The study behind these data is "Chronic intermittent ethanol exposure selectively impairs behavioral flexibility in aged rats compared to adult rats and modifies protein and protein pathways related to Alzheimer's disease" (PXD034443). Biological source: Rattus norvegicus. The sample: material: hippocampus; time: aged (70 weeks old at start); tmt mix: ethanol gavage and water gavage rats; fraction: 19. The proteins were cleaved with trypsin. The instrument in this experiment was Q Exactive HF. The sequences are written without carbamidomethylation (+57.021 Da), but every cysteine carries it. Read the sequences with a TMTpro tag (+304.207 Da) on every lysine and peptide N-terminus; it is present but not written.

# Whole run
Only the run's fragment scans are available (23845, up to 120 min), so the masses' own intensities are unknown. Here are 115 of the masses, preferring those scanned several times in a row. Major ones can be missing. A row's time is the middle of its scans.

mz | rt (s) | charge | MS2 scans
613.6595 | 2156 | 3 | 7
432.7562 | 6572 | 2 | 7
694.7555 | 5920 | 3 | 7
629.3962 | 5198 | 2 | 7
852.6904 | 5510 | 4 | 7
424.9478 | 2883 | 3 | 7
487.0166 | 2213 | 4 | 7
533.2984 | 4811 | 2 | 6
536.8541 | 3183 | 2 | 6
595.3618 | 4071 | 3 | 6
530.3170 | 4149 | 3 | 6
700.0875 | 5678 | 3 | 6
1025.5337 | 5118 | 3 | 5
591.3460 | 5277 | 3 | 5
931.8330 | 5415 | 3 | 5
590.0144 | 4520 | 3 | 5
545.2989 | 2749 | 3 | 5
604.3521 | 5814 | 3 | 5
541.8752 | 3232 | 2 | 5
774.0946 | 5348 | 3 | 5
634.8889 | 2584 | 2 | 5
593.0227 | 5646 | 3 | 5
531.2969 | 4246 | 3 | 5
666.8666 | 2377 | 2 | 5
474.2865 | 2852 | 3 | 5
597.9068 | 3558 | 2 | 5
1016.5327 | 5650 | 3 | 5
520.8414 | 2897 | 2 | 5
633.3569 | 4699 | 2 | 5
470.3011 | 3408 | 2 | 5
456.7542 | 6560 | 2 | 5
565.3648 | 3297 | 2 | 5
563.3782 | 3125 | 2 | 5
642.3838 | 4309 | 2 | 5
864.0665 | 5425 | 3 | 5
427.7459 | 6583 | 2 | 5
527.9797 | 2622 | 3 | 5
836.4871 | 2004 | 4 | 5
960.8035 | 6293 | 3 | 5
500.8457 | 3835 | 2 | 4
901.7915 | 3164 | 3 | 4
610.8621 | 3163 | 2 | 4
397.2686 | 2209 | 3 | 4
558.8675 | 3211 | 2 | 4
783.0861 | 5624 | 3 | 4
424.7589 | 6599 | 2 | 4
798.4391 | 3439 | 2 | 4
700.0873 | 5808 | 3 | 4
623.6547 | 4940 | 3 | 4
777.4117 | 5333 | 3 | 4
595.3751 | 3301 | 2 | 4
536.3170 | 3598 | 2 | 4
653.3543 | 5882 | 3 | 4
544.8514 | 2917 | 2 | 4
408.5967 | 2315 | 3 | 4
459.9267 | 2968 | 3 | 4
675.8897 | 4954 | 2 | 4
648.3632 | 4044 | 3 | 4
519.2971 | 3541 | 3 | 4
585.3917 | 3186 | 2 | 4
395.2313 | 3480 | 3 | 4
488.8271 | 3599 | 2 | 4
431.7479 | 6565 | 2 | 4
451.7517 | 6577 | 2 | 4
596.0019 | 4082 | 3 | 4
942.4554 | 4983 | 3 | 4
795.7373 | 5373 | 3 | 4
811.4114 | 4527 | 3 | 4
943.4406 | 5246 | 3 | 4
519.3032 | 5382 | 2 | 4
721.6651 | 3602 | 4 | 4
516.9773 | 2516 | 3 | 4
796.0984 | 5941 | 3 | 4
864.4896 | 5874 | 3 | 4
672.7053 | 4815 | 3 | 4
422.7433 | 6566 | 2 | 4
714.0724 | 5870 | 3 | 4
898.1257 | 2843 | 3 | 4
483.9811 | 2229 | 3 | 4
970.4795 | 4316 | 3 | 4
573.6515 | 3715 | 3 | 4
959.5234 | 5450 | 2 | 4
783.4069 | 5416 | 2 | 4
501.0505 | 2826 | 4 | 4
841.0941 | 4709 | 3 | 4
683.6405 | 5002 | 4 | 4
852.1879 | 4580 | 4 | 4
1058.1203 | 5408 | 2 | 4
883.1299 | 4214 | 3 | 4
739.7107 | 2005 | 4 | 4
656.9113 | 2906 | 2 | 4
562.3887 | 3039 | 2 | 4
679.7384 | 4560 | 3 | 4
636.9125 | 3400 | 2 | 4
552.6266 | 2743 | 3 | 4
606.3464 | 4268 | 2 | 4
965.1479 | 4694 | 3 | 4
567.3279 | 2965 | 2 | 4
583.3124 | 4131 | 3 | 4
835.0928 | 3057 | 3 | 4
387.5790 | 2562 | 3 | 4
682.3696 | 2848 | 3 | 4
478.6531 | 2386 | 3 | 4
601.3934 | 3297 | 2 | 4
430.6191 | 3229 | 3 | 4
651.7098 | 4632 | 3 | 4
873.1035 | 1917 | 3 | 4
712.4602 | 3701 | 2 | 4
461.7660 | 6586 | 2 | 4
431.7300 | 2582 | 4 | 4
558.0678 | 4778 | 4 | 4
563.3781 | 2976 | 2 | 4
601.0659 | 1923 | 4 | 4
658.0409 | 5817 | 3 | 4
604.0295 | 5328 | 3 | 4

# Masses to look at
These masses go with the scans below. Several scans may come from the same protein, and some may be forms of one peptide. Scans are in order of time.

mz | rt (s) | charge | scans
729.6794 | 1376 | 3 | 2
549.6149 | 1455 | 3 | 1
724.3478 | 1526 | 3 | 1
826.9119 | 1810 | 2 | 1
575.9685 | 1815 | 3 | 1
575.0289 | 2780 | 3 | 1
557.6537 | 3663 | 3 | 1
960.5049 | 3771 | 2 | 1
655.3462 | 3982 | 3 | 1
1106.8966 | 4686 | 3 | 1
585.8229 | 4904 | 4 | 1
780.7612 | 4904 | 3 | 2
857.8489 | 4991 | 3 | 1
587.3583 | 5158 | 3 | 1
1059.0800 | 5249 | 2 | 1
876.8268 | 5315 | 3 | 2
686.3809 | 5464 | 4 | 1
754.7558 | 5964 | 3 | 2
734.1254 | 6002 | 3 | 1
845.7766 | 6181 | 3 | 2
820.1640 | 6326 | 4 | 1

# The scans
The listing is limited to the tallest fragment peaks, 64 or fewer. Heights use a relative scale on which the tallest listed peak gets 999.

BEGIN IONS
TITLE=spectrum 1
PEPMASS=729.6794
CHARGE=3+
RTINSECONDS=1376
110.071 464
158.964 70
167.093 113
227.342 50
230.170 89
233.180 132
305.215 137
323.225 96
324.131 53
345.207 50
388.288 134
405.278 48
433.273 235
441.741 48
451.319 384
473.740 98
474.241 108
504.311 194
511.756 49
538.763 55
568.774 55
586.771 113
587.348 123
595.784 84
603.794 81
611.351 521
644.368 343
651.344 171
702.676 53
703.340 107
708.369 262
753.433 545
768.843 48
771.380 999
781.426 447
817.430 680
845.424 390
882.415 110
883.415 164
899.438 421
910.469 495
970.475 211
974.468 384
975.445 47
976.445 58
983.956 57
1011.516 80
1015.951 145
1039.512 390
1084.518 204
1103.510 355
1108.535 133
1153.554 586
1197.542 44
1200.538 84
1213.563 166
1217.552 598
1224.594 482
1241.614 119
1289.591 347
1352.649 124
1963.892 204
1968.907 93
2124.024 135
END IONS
Leading candidate: QAM(ox)GHEENAQCCK 0.99
From: Leucine-rich repeat and fibronectin type-III domain-containing protein 5 (Lrfn5, D4A1J9)
Peak labels: y3 = 771.380, a5 = 817.430, b8 = 1217.552, b8-CH4SO = 1153.554, y2 = 611.351, b6-CH4SO = 910.469, b9-CH4SO = 1224.594, imm(H) = 110.071, b5-CH4SO = 781.426, y4 = 899.438, b7-CH4SO = 1039.512, b5 = 845.424, b6 = 974.468, y1 = 451.319, b7 = 1103.510, b4-CH4SO = 644.368, b4 = 708.369, b1 = 433.273, y5 = 970.475, y6 = 1084.518, b2 = 504.311, b3 = 651.344, y7 = 1213.563, cleaved tag = 305.215, b10-CH4SO = 1352.649, b3-CH4SO = 587.348, y4-NH3 = 882.415, int GHE = 324.131, a1 = 405.278, y10^2+ = 768.843

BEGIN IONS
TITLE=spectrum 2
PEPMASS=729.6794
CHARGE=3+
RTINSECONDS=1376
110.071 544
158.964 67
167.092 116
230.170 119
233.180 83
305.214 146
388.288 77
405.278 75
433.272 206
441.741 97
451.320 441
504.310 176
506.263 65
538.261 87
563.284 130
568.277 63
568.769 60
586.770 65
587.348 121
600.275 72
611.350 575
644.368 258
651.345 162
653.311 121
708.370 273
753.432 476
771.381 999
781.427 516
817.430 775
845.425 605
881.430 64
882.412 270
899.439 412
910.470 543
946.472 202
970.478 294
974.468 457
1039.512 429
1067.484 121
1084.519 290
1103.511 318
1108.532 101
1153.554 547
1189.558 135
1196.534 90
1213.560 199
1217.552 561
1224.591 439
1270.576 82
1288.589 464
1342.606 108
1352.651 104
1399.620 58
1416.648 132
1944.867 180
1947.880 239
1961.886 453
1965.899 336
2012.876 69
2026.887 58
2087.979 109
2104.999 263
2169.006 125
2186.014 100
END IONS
The same precursor as scan 1 and at about the same time. Shared peaks include scan 1's b8, y1, y2, y3, y4, y5, y6 and y7.
Leading candidate: QAM(ox)GHEENAQCCK 0.99
From: Leucine-rich repeat and fibronectin type-III domain-containing protein 5 (Lrfn5, D4A1J9)
Peak labels: y3 = 771.381, a5 = 817.430, b5 = 845.425, y2 = 611.350, b8 = 1217.552, b8-CH4SO = 1153.554, imm(H) = 110.071, b6-CH4SO = 910.470, b5-CH4SO = 781.427, b9 = 1288.589, b6 = 974.468, y1 = 451.320, b9-CH4SO = 1224.591, b7-CH4SO = 1039.512, y4 = 899.439, b7 = 1103.511, y5 = 970.478, y6 = 1084.519, b4 = 708.370, y4-NH3 = 882.412, b4-CH4SO = 644.368, b1 = 433.272, a6 = 946.472, y7 = 1213.560, b2 = 504.310, b3 = 651.345, cleaved tag = 305.214, a8 = 1189.558, b10 = 1416.648, b3-CH4SO = 587.348, y6-NH3 = 1067.484, y8 = 1342.606, b10-CH4SO = 1352.651, y7-NH3 = 1196.534, b9-H2O = 1270.576, a1 = 405.278, b8-H2O^2+ = 600.275, y4-H2O = 881.430, b10-NH3 = 1399.620

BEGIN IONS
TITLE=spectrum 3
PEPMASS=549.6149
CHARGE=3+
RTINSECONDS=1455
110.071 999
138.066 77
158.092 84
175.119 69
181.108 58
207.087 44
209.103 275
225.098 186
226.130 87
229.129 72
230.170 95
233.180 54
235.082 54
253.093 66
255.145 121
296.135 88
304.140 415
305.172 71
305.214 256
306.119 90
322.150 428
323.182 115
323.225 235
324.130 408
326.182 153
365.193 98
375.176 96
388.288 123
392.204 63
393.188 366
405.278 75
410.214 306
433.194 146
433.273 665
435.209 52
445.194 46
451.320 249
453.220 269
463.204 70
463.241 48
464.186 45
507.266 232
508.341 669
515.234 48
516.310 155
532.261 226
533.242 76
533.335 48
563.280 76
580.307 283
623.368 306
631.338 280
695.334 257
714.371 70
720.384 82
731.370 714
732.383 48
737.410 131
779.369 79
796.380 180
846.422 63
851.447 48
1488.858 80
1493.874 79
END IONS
Leading candidate: QM(ox)DTNNDGK 0.99
From: Neuron-specific calcium-binding protein hippocalcin (Hpca, P84076) (or a close relative)
Peak labels: y2 = 508.341, b1 = 433.273, y3 = 623.368, b2 = 580.307, b3-CH4SO = 631.338, b3 = 695.334, cleaved tag = 305.214, y1 = 451.320, b4 = 796.380, b2-CH4SO = 516.310, y4 = 737.410, y4-NH3 = 720.384, b2-NH3 = 563.280, a1 = 405.278, b5-CH4SO = 846.422, y5 = 851.447, b4-CH4SO = 732.383

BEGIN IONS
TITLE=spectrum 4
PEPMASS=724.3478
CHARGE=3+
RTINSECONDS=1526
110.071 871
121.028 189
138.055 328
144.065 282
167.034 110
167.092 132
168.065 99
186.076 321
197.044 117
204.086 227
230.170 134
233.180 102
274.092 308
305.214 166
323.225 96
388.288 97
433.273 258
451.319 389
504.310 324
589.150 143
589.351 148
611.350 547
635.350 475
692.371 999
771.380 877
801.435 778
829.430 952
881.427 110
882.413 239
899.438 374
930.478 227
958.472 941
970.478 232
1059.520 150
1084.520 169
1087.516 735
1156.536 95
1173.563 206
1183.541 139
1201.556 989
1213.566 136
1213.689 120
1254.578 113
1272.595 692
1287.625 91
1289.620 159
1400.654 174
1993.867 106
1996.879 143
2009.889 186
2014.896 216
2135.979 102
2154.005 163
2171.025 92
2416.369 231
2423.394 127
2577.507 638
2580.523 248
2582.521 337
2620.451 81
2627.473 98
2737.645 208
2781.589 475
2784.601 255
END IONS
Against scan 1, the neutral mass is about 15.99 Da lighter. The peaks in common include scan 1's b2, y1, y2, y3, y4, y5, y6 and y7. Shifted by that mass: that scan's b3 to 635.350, b4 to 692.371, b5 to 829.430, b6 to 958.472, b7 to 1087.516.
Leading candidate: QAMGHEENAQCCK 0.99
From: Leucine-rich repeat and fibronectin type-III domain-containing protein 5 (Lrfn5, D4A1J9)
Peak labels: b4 = 692.371, b8 = 1201.556, b5 = 829.430, b6 = 958.472, y3 = 771.380, imm(H) = 110.071, a5 = 801.435, b7 = 1087.516, b9 = 1272.595, y2 = 611.350, b3 = 635.350, y1 = 451.319, y4 = 899.438, b2 = 504.310, b1 = 433.273, y4-NH3 = 882.413, y5 = 970.478, a6 = 930.478, a8 = 1173.563, b10 = 1400.654, y6 = 1084.520, cleaved tag = 305.214, a7 = 1059.520, b8-H2O = 1183.541, y7 = 1213.566, b9-H2O = 1254.578, y4-H2O = 881.427, prec = 2171.025

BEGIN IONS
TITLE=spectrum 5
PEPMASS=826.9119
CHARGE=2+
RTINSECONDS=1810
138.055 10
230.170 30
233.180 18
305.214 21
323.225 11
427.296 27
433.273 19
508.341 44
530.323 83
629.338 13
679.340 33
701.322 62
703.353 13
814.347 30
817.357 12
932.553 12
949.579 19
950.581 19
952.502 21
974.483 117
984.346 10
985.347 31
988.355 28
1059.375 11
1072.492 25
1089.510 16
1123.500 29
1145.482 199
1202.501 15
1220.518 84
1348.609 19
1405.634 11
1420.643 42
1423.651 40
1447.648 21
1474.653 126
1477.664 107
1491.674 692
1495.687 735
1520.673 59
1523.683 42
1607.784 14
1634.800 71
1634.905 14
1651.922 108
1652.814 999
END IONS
Leading candidate: QMDTNNDGK, carrying a sodium ion in place of a proton (+21.982 Da) at an undetermined site 0.40; else another sequence or form 0.60
From: Neuron-specific calcium-binding protein hippocalcin (Hpca, P84076) (or a close relative), if the peptide is right
Peak labels: prec = 1652.814, b7 = 1145.482, b3 = 701.322, y2 = 508.341, y7-NH3 = 1072.492, y6 = 952.502, cleaved tag = 305.214, b1 = 433.273, y7 = 1089.510, b8 = 1202.501

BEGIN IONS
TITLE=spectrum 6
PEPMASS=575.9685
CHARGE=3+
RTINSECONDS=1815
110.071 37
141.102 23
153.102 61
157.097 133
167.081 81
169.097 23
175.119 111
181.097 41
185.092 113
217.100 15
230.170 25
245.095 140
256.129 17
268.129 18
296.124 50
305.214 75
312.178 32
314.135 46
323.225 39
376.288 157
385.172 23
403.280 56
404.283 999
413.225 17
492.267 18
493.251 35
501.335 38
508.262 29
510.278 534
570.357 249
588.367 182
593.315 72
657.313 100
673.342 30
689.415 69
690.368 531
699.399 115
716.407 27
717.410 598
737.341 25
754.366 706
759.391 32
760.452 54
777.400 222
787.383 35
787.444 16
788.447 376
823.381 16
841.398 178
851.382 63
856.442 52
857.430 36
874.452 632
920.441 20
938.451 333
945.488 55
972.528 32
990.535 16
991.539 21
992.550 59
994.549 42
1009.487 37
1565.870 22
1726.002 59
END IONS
Leading candidate: VPSEAPSPM(ox)PTHR 0.99
From: Sodium-dependent neutral amino acid transporter SLC6A17 (Slc6a17, P31662)
Peak labels: b1 = 404.283, y6 = 754.366, y8-CH4SO = 874.452, b4 = 717.410, y4 = 510.278, y6-CH4SO = 690.368, b5 = 788.447, y8 = 938.451, b3-H2O = 570.357, y7-CH4SO = 777.400, b3 = 588.367, y7 = 841.398, a1 = 376.288, int PM(ox) = 245.095, int PS-CO = 157.097, b4-H2O = 699.399, int PS = 185.092, y1 = 175.119, y5 = 657.313, int PS-H2O = 167.081, cleaved tag = 305.214, y5-CH4SO = 593.315, a4 = 689.415, y9-CH4SO = 945.488, a5 = 760.452, int PSE-H2O = 296.124, int PSE = 314.135, b2 = 501.335, imm(H) = 110.071, y9 = 1009.487, y4-NH3 = 493.251, y2 = 312.178, b7 = 972.528, y6-NH3 = 737.341, int AP = 169.097, int PSEA = 385.172, int AP-CO = 141.102, y8-H2O = 920.441, y4-H2O = 492.267, int APS = 256.129, y3 = 413.225, y7-H2O = 823.381, int PM(ox)-CO = 217.100

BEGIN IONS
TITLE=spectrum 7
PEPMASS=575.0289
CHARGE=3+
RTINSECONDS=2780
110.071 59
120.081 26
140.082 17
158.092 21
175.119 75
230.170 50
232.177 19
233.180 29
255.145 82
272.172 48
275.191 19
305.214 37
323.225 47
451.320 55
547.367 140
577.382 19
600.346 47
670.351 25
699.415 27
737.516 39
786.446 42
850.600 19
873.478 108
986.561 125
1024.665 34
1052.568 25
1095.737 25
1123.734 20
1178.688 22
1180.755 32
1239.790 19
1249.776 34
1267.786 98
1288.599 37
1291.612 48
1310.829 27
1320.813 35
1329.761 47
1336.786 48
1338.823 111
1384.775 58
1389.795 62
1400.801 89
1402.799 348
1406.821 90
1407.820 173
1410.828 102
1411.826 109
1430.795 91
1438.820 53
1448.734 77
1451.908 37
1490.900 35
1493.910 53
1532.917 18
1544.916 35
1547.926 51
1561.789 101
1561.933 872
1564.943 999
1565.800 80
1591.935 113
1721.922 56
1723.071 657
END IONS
Leading candidate: KISSVGSALPR 0.99
From: Type 2 phosphatidylinositol 4,5-bisphosphate 4-phosphatase (Pip4p2, Q4V888)
Peak labels: prec = 1723.071, y10 = 986.561, b8 = 1338.823, y9 = 873.478, b7 = 1267.786, y2-NH3 = 255.145, y1 = 175.119, y2 = 272.172, y6 = 600.346, y8 = 786.446, b1 = 737.516, b9 = 1451.908, cleaved tag = 305.214, b8-H2O = 1320.813, b4 = 1024.665, b7-H2O = 1249.776, b6 = 1180.755, y7 = 699.415, a8 = 1310.829, a5 = 1095.737, y1-NH3 = 158.092, b5 = 1123.734, a7 = 1239.790, b2 = 850.600

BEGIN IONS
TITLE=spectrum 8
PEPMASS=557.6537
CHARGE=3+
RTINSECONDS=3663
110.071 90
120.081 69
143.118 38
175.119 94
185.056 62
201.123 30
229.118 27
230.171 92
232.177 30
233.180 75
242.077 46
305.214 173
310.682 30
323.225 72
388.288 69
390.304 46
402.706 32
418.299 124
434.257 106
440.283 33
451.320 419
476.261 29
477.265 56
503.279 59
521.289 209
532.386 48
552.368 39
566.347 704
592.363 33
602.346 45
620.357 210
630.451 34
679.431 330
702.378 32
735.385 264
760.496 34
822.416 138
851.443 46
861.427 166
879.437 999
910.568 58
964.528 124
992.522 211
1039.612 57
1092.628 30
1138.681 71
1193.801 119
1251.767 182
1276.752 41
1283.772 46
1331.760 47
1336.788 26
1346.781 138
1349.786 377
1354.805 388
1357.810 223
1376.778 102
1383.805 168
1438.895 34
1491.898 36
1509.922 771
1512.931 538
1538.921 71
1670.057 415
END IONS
Leading candidate: ESVDSGLLDK 0.99
From: Sorting nexin 19 (Snx19, D3ZXB9)
Peak labels: b6 = 879.437, y2 = 566.347, y1 = 451.320, y3 = 679.431, b4 = 735.385, b7 = 992.522, b3 = 620.357, b2 = 521.289, cleaved tag = 305.214, b6-H2O = 861.427, b5 = 822.416, a7 = 964.528, b1 = 434.257, b2-H2O = 503.279, a6 = 851.443, b3-H2O = 602.346, a3 = 592.363, int LD-CO = 201.123, int LD = 229.118

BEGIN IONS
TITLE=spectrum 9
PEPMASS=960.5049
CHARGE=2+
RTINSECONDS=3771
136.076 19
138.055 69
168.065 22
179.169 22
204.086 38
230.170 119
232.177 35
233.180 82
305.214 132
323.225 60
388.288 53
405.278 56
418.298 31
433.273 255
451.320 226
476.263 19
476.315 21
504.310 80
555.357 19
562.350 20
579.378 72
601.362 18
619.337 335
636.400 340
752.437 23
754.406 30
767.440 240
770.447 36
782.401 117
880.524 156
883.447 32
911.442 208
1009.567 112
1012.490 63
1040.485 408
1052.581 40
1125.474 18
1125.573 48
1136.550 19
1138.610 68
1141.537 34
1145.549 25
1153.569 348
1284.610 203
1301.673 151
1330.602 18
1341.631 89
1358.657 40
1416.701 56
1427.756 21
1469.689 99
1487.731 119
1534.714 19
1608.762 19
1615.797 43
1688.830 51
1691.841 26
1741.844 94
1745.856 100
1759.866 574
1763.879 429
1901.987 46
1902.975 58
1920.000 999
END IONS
Leading candidate: QADYEELMGQK 0.99
From: GRIP1-associated protein 1 (Gripap1, Q9JHZ4)
Peak labels: prec = 1920.000, b6 = 1040.485, b7 = 1153.569, y3 = 636.400, b3 = 619.337, b1 = 433.273, y4 = 767.440, y1 = 451.320, b5 = 911.442, b8 = 1284.610, y5 = 880.524, y8 = 1301.673, cleaved tag = 305.214, y10 = 1487.731, b4 = 782.401, y6 = 1009.567, b10 = 1469.689, b9 = 1341.631, b2 = 504.310, y2 = 579.378, y7 = 1138.610, a6 = 1012.490, a1 = 405.278, y9 = 1416.701, a7 = 1125.573, a5 = 883.447, a4 = 754.406, a2 = 476.315, y2-NH3 = 562.350, b7-NH3 = 1136.550, imm(Y) = 136.076

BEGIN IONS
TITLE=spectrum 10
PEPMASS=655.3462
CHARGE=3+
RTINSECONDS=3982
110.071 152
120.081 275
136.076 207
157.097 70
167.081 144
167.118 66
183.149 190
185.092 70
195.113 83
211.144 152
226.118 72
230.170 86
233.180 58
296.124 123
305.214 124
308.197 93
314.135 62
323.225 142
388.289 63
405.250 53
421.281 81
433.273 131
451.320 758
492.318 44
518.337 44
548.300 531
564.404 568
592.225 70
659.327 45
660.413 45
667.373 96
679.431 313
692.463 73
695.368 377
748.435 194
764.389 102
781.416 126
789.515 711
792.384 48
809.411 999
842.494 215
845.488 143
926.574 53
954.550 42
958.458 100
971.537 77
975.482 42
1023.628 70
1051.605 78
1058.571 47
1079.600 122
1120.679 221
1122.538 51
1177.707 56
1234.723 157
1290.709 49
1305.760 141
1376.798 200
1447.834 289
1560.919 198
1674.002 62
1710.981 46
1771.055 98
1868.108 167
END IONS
Leading candidate: QDFNPSEYDLK 0.99
From: Tether containing UBX domain for GLUT4 (Aspscr1, A6HLH6)
Peak labels: b4 = 809.411, y1 = 451.320, y2 = 564.404, b2 = 548.300, b3 = 695.368, y3 = 679.431, imm(F) = 120.081, y4 = 842.494, imm(Y) = 136.076, int PS-H2O = 167.081, b1 = 433.273, a4 = 781.416, cleaved tag = 305.214, int PSE-H2O = 296.124, a3 = 667.373, y5 = 971.537, int PS-CO = 157.097, int PS = 185.092, int PSEYD = 592.225, int PSE = 314.135, b7 = 1122.538, b4-NH3 = 792.384, y6 = 1058.571, b6-H2O = 975.482

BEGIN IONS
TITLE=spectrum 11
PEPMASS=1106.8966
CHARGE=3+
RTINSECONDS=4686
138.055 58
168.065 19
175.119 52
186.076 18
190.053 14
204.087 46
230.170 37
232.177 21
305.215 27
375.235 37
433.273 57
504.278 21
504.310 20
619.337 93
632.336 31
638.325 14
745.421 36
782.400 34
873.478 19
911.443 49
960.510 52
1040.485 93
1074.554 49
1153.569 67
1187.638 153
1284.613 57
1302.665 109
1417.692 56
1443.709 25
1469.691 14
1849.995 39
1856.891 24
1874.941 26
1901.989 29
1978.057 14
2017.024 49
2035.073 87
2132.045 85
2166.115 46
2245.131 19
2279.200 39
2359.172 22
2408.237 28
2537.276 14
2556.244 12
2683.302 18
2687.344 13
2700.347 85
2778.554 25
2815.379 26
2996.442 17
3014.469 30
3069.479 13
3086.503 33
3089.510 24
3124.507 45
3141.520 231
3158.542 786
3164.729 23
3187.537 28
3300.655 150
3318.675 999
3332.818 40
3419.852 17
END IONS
Relative to scan 9, this peptide measures about 1398.67 Da heavier. The peaks in common include that scan's b2, b3, b4, b5, b6, b7, b8 and b10. Moved by the same mass: that scan's y1 to 1849.995 (y13 here), y2 to 1978.057 (y14 here), y3 to 2035.073 (y15 here), y4 to 2166.115 (y16 here), y5 to 2279.200 (y17 here).
Leading candidate: QADYEELMGQKDDLNSQLQESLR 0.99
From: GRIP1-associated protein 1 (Gripap1, Q9JHZ4)
Peak labels: prec = 3318.675, y10 = 1187.638, y11 = 1302.665, b3 = 619.337, b6 = 1040.485, y15 = 2035.073, y20 = 2700.347, b13 = 2132.045, b7 = 1153.569, b8 = 1284.613, b1 = 433.273, y12 = 1417.692, y1 = 175.119, y8 = 960.510, b5 = 911.443, y9 = 1074.554, b12 = 2017.024, y16 = 2166.115, y17 = 2279.200, y13 = 1849.995, y3 = 375.235, y6 = 745.421, b4 = 782.400, y5 = 632.336, b21-NH3 = 3014.469, b11 = 1901.989, y18 = 2408.237, cleaved tag = 305.215, y22^2+ = 1443.709, b15 = 2359.172, y4 = 504.278, b2 = 504.310, y7 = 873.478, b14 = 2245.131, y20-NH3 = 2683.302, y14 = 1978.057, y19 = 2537.276, b10 = 1469.691, b18 = 2687.344, b17-H2O = 2556.244

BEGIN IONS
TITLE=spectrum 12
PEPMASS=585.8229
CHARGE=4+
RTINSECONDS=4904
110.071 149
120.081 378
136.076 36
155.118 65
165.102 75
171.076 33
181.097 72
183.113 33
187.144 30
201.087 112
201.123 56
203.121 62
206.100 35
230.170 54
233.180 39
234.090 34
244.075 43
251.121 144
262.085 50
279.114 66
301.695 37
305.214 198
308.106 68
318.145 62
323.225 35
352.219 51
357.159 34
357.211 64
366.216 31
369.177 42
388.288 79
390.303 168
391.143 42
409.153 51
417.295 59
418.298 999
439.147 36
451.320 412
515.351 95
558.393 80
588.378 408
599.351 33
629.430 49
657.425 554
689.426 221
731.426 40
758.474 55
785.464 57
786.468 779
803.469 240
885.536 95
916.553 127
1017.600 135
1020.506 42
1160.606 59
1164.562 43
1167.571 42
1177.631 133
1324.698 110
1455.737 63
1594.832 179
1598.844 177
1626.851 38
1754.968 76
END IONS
Leading candidate: LPAAEVMFCTLNTHK 0.99
From: PDZ domain-containing protein GIPC1 (Gipc1, Q9Z254)
Peak labels: b1 = 418.298, b5 = 786.468, b4 = 657.425, y1 = 451.320, y2 = 588.378, imm(F) = 120.081, y4 = 803.469, y3 = 689.426, cleaved tag = 305.214, a1 = 390.303, imm(H) = 110.071, int MF-CO = 251.121, y6 = 1017.600, y7 = 1177.631, y5 = 916.553, int AE = 201.087, y8 = 1324.698, b2 = 515.351, b6 = 885.536, a3 = 558.393, int FC = 308.106, int MF = 279.114, y9 = 1455.737, y7-NH3 = 1160.606, y4-H2O = 785.464, a5 = 758.474, int FCT = 409.153, int CT = 262.085, a4 = 629.430, int CT-H2O = 244.075, int FCT-H2O = 391.143, int PAAE = 369.177, int MFC = 439.147, int CT-CO = 234.090

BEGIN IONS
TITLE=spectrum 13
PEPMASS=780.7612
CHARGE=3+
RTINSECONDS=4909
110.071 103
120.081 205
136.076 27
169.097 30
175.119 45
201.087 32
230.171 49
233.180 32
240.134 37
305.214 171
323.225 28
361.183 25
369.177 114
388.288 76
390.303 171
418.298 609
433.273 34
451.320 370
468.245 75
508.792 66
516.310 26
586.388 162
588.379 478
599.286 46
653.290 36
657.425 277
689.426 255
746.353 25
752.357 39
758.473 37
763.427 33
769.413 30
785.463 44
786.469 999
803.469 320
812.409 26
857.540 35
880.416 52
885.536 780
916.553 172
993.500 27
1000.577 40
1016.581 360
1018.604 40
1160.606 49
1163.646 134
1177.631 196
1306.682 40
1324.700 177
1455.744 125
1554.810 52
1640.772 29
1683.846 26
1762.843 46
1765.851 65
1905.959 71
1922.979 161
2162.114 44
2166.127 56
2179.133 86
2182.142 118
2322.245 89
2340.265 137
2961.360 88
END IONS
The same neutral mass as scan 12, at another charge and at about the same time. Recurring here: scan 12's y1, y2, y3, y4, y5, y7, y8 and y9.
Leading candidate: LPAAEVMFCTLNTHK 0.99
From: PDZ domain-containing protein GIPC1 (Gipc1, Q9Z254)
Peak labels: b5 = 786.469, b6 = 885.536, b1 = 418.298, y2 = 588.379, y1 = 451.320, b7 = 1016.581, y4 = 803.469, b4 = 657.425, y3 = 689.426, imm(F) = 120.081, y7 = 1177.631, y8 = 1324.700, y5 = 916.553, a1 = 390.303, cleaved tag = 305.214, b3 = 586.388, y14 = 1922.979, prec = 2340.265, b8 = 1163.646, y9 = 1455.744, int PAAE = 369.177, imm(H) = 110.071, int PAAEV = 468.245, y14-NH3 = 1905.959, y10 = 1554.810, y7-NH3 = 1160.606, int PAAEVM = 599.286, y4-H2O = 785.463, y6-NH3 = 1000.577, y8-H2O = 1306.682, a5 = 758.473, int PAA = 240.134, a6 = 857.540, int AE = 201.087, int PA = 169.097, y11 = 1683.846

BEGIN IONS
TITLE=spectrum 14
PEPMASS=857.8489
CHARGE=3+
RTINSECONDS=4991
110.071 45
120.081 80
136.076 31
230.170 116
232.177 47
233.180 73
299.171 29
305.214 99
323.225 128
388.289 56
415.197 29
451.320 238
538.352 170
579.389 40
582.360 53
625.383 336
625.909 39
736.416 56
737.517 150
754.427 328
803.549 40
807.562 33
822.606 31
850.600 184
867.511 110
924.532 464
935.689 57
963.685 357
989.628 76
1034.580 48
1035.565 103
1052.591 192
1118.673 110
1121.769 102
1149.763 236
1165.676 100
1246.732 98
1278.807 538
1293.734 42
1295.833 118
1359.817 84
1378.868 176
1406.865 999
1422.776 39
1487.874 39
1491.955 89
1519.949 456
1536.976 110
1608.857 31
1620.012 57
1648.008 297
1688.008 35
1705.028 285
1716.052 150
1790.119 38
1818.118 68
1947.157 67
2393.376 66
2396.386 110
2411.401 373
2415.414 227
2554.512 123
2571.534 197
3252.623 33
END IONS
Leading candidate: KLLWEQLQGLESSK 0.99
From: GRIP1-associated protein 1 (Gripap1, Q9JHZ4)
Peak labels: b6 = 1406.865, b5 = 1278.807, y6 = 924.532, b7 = 1519.949, b3 = 963.685, y3 = 625.383, y4 = 754.427, b8 = 1648.008, b9 = 1705.028, y1 = 451.320, b4 = 1149.763, prec = 2571.534, y7 = 1052.591, b2 = 850.600, a6 = 1378.868, y2 = 538.352, b1 = 737.517, y5 = 867.511, y7-NH3 = 1035.565, a4 = 1121.769, y8 = 1165.676, cleaved tag = 305.214, a7 = 1491.955, b10 = 1818.118, b11 = 1947.157, a3 = 935.689, a8 = 1620.012, y4-H2O = 736.416, y7-H2O = 1034.580, y9 = 1293.734, y10 = 1422.776, a10 = 1790.119, b9-NH3 = 1688.008, y11 = 1608.857, a2 = 822.606, int LQG = 299.171

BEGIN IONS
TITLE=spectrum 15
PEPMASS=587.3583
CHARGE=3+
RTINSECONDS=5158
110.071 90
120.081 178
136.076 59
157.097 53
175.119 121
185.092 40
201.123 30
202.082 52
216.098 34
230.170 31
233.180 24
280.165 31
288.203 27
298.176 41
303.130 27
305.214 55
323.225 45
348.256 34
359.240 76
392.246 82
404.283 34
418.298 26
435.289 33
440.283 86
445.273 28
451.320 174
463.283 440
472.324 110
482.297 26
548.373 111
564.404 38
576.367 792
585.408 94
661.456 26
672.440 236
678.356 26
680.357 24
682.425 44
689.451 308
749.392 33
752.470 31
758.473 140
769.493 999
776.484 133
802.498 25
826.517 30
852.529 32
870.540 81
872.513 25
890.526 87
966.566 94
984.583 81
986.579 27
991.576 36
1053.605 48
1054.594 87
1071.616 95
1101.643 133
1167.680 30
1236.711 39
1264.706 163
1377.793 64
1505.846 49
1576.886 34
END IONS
Leading candidate: SAILSNTPSLLALR 0.99
From: Pecanex-like protein (Pcnx3, D3ZSQ1)
Peak labels: y7 = 769.493, b3 = 576.367, b2 = 463.283, b4 = 689.451, y6 = 672.440, b5-H2O = 758.473, b5 = 776.484, y1 = 175.119, a3 = 548.373, y4 = 472.324, y10 = 1071.616, y9-H2O = 966.566, y5 = 585.408, b6 = 890.526, y10-NH3 = 1054.594, b1 = 392.246, y9 = 984.583, y8 = 870.540, y3 = 359.240, cleaved tag = 305.214, int PS-CO = 157.097, int SN = 202.082, y10-H2O = 1053.605, int PSL = 298.176, int PS = 185.092, b7 = 991.576, int NT = 216.098, a2 = 435.289, y8-H2O = 852.529, int PSL-H2O = 280.165, y7-NH3 = 752.470, y11-NH3 = 1167.680, int LS = 201.123, b2-H2O = 445.273, y2 = 288.203, int SNT = 303.130, a4 = 661.456, int PSLLA = 482.297, b6-H2O = 872.513

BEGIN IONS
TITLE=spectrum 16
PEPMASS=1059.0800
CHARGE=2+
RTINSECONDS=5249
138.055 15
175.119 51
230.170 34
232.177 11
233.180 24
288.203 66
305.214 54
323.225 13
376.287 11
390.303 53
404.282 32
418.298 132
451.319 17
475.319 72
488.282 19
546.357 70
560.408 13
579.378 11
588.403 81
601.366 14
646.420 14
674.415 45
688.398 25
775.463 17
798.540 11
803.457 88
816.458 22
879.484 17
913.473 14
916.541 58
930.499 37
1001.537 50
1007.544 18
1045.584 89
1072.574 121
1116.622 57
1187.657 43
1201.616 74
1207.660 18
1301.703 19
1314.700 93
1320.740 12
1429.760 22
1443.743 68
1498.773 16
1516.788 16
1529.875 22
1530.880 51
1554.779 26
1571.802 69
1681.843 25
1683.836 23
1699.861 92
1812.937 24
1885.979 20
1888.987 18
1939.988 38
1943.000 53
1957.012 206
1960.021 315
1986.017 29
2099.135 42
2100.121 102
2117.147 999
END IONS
Leading candidate: LQQELEAANQSLAELR 0.99
From: GRIP1-associated protein 1 (Gripap1, Q9JHZ4)
Peak labels: prec = 2117.147, b1 = 418.298, y10 = 1072.574, y12 = 1314.700, y15 = 1699.861, b6 = 1045.584, b4 = 803.457, y11 = 1201.616, b2 = 546.357, y14 = 1571.802, y13 = 1443.743, y2 = 288.203, b5 = 916.541, b7 = 1116.622, cleaved tag = 305.214, a1 = 390.303, y1 = 175.119, y9 = 1001.537, b3 = 674.415, b8 = 1187.657, y8 = 930.499, y14-NH3 = 1554.779, y15-H2O = 1681.843, y6 = 688.398, b14-NH3 = 1812.937, b10 = 1429.760, y7 = 816.458, b9 = 1301.703, y4 = 488.282, a4 = 775.463, b11 = 1516.788, b11-H2O = 1498.773, y5 = 601.366, y8-NH3 = 913.473, a3 = 646.420

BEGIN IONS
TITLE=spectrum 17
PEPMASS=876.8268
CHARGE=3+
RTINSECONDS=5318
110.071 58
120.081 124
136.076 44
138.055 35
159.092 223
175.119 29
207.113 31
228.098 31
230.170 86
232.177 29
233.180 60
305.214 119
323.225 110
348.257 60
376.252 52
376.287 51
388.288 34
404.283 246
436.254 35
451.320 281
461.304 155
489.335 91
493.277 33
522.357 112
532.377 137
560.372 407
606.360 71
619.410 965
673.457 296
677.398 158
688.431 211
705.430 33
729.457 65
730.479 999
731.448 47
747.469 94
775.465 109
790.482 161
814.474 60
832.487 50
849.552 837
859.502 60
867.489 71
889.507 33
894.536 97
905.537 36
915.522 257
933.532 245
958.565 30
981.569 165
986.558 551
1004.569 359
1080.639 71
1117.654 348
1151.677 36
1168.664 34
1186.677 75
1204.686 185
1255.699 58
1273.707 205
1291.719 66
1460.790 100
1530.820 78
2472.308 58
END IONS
Leading candidate: AIAQSGTALSSWAVSFQPAK 0.99
From: Neuroligin-1 (Nlgn1, Q62765)
Peak labels: y3 = 619.410, b8-H2O = 986.558, b3 = 560.372, b8 = 1004.569, b9 = 1117.654, y1 = 451.320, b7-H2O = 915.522, b7 = 933.532, imm(W) = 159.092, b4 = 688.431, b11-H2O = 1273.707, b10 = 1204.686, y6 = 981.569, a3 = 532.377, imm(F) = 120.081, cleaved tag = 305.214, y2 = 522.357, b5 = 775.465, y5 = 894.536, y4 = 747.469, b2 = 489.335, b13-H2O = 1530.820, b10-H2O = 1186.677, y7 = 1080.639, b11 = 1291.719, y4-H2O = 729.457, b6-H2O = 814.474, a1 = 348.257, b1 = 376.252, b6 = 832.487, a7 = 905.537, y8 = 1151.677

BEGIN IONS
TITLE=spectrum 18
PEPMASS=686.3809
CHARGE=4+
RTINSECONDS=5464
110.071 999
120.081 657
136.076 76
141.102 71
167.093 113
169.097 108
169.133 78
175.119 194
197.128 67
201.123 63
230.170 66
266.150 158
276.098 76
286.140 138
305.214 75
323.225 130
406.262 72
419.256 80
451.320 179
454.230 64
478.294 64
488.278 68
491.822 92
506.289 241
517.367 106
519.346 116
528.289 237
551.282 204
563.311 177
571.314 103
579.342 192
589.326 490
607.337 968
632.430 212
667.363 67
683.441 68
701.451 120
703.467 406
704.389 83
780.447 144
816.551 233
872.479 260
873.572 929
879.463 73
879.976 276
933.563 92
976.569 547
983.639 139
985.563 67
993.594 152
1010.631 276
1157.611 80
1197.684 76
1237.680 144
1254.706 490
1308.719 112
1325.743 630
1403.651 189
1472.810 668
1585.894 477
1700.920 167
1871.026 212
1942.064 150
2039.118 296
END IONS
Leading candidate: GGSTPPALGDLFAGGFPVLRPAGQR 0.99
From: WAS/WASL-interacting protein family member 3 (Wipf3, Q9Z0G8)
Peak labels: b4 = 607.337, y14 = 1472.810, imm(F) = 120.081, y13 = 1325.743, y9-NH3 = 976.569, b4-H2O = 589.326, y12 = 1254.706, y15 = 1585.894, y20 = 2039.118, b7 = 872.479, b3 = 506.289, y5 = 528.289, y18 = 1871.026, int PPALGD = 551.282, y1 = 175.119, a4 = 579.342, y16 = 1700.920, int PPA = 266.150, y9 = 993.594, y19 = 1942.064, y7-NH3 = 780.447, y12-NH3 = 1237.680, int STP = 286.140, y13-NH3 = 1308.719, int PA = 169.097, b5 = 704.389, b10 = 1157.611, b2 = 419.256, int PV-CO = 169.133, y11 = 1197.684, cleaved tag = 305.214, int PA-CO = 141.102, b3-H2O = 488.278, y6-NH3 = 667.363, int PV = 197.128, b8 = 985.563, int PALGD = 454.230, a3 = 478.294

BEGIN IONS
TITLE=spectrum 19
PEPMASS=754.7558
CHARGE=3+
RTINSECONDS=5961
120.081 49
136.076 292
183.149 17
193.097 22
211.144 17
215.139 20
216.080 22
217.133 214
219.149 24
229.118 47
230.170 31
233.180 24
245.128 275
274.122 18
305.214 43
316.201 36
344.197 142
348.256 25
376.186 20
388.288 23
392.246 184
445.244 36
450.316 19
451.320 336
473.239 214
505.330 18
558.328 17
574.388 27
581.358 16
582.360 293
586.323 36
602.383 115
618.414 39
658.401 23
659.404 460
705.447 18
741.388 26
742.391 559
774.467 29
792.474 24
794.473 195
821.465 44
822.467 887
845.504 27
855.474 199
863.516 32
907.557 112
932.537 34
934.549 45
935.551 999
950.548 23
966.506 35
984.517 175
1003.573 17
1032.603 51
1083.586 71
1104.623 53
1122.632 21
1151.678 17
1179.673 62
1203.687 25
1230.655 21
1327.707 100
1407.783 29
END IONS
Leading candidate: SPIGYLPFVEICMK 0.99
From: Vacuolar protein sorting-associated protein 16 homolog (Vps16, A6HQ90)
Peak labels: b6 = 935.551, b5 = 822.467, y3 = 742.391, b4 = 659.404, y1 = 451.320, y2 = 582.360, imm(Y) = 136.076, int PF = 245.128, int PF-CO = 217.133, int PFVE = 473.239, y4 = 855.474, a5 = 794.473, b1 = 392.246, y5 = 984.517, int PFV = 344.197, b3 = 602.383, a6 = 907.557, y8 = 1327.707, y6 = 1083.586, b8 = 1179.673, b7 = 1032.603, imm(F) = 120.081, int VE = 229.118, cleaved tag = 305.214, int PFVEI = 586.323, y5-H2O = 966.506, b10 = 1407.783, a3 = 574.388, y7 = 1230.655, int FVE = 376.186, int IC = 274.122, int PI-CO = 183.149, a8 = 1151.678, int PI = 211.144

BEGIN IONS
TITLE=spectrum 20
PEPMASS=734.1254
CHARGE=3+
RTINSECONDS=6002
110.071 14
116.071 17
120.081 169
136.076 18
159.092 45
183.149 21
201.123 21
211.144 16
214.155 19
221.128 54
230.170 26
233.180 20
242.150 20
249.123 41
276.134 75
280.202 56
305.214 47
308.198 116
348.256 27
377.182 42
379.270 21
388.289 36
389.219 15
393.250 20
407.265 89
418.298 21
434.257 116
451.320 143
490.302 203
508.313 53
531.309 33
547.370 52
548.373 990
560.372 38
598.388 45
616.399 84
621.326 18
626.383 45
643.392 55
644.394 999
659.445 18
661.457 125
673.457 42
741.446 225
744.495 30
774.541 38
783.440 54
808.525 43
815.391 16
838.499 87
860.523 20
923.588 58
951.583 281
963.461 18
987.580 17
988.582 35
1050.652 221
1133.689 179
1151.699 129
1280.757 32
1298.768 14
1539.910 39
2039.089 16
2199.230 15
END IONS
Leading candidate: EPLPPIVTFQLIPK 0.99
From: Neurogenic locus notch homolog protein 2 (Notch2, Q9QW30)
Peak labels: b3 = 644.394, y2 = 548.373, b6 = 951.583, b4 = 741.446, b7 = 1050.652, b8-H2O = 1133.689, imm(F) = 120.081, y1 = 451.320, b8 = 1151.699, y3 = 661.457, int PLP = 308.198, b1 = 434.257, int PPIV = 407.265, b5 = 838.499, a3 = 616.399, int FQ = 276.134, a6 = 923.588, int TF-CO = 221.128, int PPIVT = 508.313, cleaved tag = 305.214, b3-H2O = 626.383, int TFQ = 377.182, int TF = 249.123, b11 = 1539.910, y4 = 774.541, b2 = 531.309, b9-H2O = 1280.757, int VT = 201.123, int PL-CO = 183.149, int QL = 242.150, int QL-CO = 214.155, int PL = 211.144, int FQL = 389.219, b9 = 1298.768

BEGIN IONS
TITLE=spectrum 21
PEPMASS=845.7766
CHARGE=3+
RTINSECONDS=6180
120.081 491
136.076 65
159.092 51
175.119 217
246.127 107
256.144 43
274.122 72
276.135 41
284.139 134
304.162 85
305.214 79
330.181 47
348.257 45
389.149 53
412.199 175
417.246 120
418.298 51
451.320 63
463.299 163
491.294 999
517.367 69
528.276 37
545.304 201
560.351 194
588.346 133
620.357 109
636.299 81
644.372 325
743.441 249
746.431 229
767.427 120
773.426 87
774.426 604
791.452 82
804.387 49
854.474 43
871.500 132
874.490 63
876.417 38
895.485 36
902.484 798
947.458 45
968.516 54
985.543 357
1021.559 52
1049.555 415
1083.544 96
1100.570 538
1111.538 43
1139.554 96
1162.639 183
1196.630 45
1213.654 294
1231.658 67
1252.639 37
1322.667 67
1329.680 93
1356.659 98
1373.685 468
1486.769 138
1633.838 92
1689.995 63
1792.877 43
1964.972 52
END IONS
Leading candidate: WPWQFLCIDNQVVQLER 0.99
From: Glutamine-dependent NAD(+) synthetase (Nadsyn1, Q812E8)
Peak labels: b1 = 491.294, b4 = 902.484, b3 = 774.426, y9 = 1100.570, imm(F) = 120.081, y11 = 1373.685, b5 = 1049.555, y8 = 985.543, y5 = 644.372, y10 = 1213.654, y6 = 743.441, a3 = 746.431, y1 = 175.119, y4 = 545.304, a2 = 560.351, b6 = 1162.639, int PWQ = 412.199, a1 = 463.299, y12 = 1486.769, int PW = 284.139, b2 = 588.346, y7 = 871.500, y3 = 417.246, int LC-CO = 246.127, y11-NH3 = 1356.659, y9-NH3 = 1083.544, y13 = 1633.838, y2 = 304.162, cleaved tag = 305.214, int LC = 274.122, b7 = 1322.667, a4 = 874.490, y8-NH3 = 968.516, int CID = 389.149, a5 = 1021.559, imm(W) = 159.092, y10-NH3 = 1196.630, int PW-CO = 256.144, y7-NH3 = 854.474, b11 = 1792.877, int QF = 276.135, y4-NH3 = 528.276

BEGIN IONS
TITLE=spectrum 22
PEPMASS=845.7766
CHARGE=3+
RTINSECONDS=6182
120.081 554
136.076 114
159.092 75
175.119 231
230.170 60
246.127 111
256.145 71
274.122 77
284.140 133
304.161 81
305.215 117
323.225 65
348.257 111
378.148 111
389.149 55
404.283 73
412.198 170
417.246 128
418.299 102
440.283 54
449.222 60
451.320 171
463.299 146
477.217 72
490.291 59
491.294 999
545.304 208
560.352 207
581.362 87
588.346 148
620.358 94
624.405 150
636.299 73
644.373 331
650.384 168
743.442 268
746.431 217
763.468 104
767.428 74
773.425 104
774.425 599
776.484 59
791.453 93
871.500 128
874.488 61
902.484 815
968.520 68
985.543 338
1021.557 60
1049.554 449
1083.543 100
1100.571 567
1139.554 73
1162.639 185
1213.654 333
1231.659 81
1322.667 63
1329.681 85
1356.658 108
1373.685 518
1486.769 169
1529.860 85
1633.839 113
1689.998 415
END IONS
The same precursor as scan 21 and at about the same time. Recurring here: scan 21's y6, y7, y8, y9, y10, y11, y12 and y13.
Leading candidate: WPWQFLCIDNQVVQLER 0.99
From: Glutamine-dependent NAD(+) synthetase (Nadsyn1, Q812E8)
Peak labels: b1 = 491.294, b4 = 902.484, b3 = 774.425, y9 = 1100.571, imm(F) = 120.081, y11 = 1373.685, b5 = 1049.554, y8 = 985.543, y10 = 1213.654, y5 = 644.373, y6 = 743.442, y1 = 175.119, a3 = 746.431, y4 = 545.304, a2 = 560.352, b6 = 1162.639, int PWQ = 412.198, y12 = 1486.769, b2 = 588.346, a1 = 463.299, int PW = 284.140, y3 = 417.246, y7 = 871.500, cleaved tag = 305.215, y13 = 1633.839, int LC-CO = 246.127, y11-NH3 = 1356.658, y9-NH3 = 1083.543, y2 = 304.161, int LC = 274.122, imm(W) = 159.092, int PW-CO = 256.145, y8-NH3 = 968.520, b7 = 1322.667, a4 = 874.488, a5 = 1021.557, int CID = 389.149

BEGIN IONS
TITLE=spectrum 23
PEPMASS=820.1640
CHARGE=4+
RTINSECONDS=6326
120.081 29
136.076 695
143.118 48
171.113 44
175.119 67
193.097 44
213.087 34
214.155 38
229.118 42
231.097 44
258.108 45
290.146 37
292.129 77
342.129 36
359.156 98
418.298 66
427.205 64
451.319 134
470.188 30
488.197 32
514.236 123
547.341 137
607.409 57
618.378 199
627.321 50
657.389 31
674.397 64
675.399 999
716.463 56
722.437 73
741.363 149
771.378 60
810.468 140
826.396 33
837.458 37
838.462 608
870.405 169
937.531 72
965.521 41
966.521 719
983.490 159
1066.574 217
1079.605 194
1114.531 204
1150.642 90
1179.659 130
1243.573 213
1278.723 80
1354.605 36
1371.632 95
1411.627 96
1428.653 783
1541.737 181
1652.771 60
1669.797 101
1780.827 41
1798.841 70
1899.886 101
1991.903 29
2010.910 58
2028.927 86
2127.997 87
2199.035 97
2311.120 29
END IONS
Leading candidate: LEAGYQIAVETEQIGQEMLENLSHDR 0.99
From: Vesicle transport through interaction with t-SNAREs homolog 1A (Vti1a, Q9JI51)
Peak labels: b4 = 675.399, y12 = 1428.653, b6 = 966.521, imm(Y) = 136.076, b5 = 838.462, y10 = 1243.573, y9 = 1114.531, b3 = 618.378, b7 = 1079.605, y13 = 1541.737, y7 = 870.405, y8 = 983.490, y6 = 741.363, a5 = 810.468, b2 = 547.341, y4 = 514.236, y14 = 1669.797, y16 = 1899.886, int TEQ = 359.156, y19 = 2199.035, y12-NH3 = 1411.627, y11 = 1371.632, b8 = 1150.642, y18 = 2127.997, y17 = 2028.927, int YQ = 292.129, y15 = 1798.841, y1 = 175.119, b1 = 418.298, y3 = 427.205, y13^2+ = 771.378, y14-NH3 = 1652.771, y17-H2O = 2010.910, y5 = 627.321, int AV-CO = 143.118, int EQ = 258.108, int ET = 231.097, int AV = 171.113, int VE = 229.118, y15-H2O = 1780.827, y2 = 290.146, y11-NH3 = 1354.605, int ET-H2O = 213.087, y14-H2O^2+ = 826.396, int ETEQ = 488.197, b4-H2O = 657.389

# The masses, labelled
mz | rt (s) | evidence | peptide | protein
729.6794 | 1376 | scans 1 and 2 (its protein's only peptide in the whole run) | QAM(ox)GHEENAQCCK | Lrfn5 (rests on one peptide)
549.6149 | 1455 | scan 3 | QM(ox)DTNNDGK | Hpca (or a close relative)
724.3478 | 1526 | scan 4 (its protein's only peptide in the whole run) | QAMGHEENAQCCK | Lrfn5 (rests on one peptide)
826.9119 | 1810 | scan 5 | QMDTNNDGK with a sodium ion in place of a proton (+21.982 Da); the site is not settled (only a guess) | Hpca (or a close relative), if the peptide is right
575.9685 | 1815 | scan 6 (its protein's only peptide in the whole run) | VPSEAPSPM(ox)PTHR | Slc6a17 (rests on one peptide)
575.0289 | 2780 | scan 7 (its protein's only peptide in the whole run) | KISSVGSALPR | Pip4p2 (rests on one peptide)
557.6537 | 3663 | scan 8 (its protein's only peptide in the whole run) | ESVDSGLLDK | Snx19 (rests on one peptide)
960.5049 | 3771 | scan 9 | QADYEELMGQK | Gripap1
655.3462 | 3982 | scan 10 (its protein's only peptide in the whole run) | QDFNPSEYDLK | Aspscr1 (rests on one peptide)
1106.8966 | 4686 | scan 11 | QADYEELMGQKDDLNSQLQESLR | Gripap1
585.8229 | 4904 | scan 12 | LPAAEVMFCTLNTHK | Gipc1
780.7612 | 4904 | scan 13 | LPAAEVMFCTLNTHK | Gipc1
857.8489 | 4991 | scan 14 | KLLWEQLQGLESSK | Gripap1
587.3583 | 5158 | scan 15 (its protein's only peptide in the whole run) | SAILSNTPSLLALR | Pcnx3 (rests on one peptide)
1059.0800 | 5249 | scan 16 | LQQELEAANQSLAELR | Gripap1
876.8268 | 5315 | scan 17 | AIAQSGTALSSWAVSFQPAK | Nlgn1
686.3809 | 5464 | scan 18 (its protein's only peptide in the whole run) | GGSTPPALGDLFAGGFPVLRPAGQR | Wipf3 (rests on one peptide)
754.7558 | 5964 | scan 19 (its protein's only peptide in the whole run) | SPIGYLPFVEICMK | Vps16 (rests on one peptide)
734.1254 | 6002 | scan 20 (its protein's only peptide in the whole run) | EPLPPIVTFQLIPK | Notch2 (rests on one peptide)
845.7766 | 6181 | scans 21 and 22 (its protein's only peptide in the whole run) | WPWQFLCIDNQVVQLER | Nadsyn1 (rests on one peptide)
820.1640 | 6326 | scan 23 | LEAGYQIAVETEQIGQEMLENLSHDR | Vti1a

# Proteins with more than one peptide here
- Scans 9, 11, 14 and 16: 4 peptides of GRIP1-associated protein 1 (Gripap1, Q9JHZ4). These scans cover residues 200-213, 277-292 and 370-392 of its 837 residues.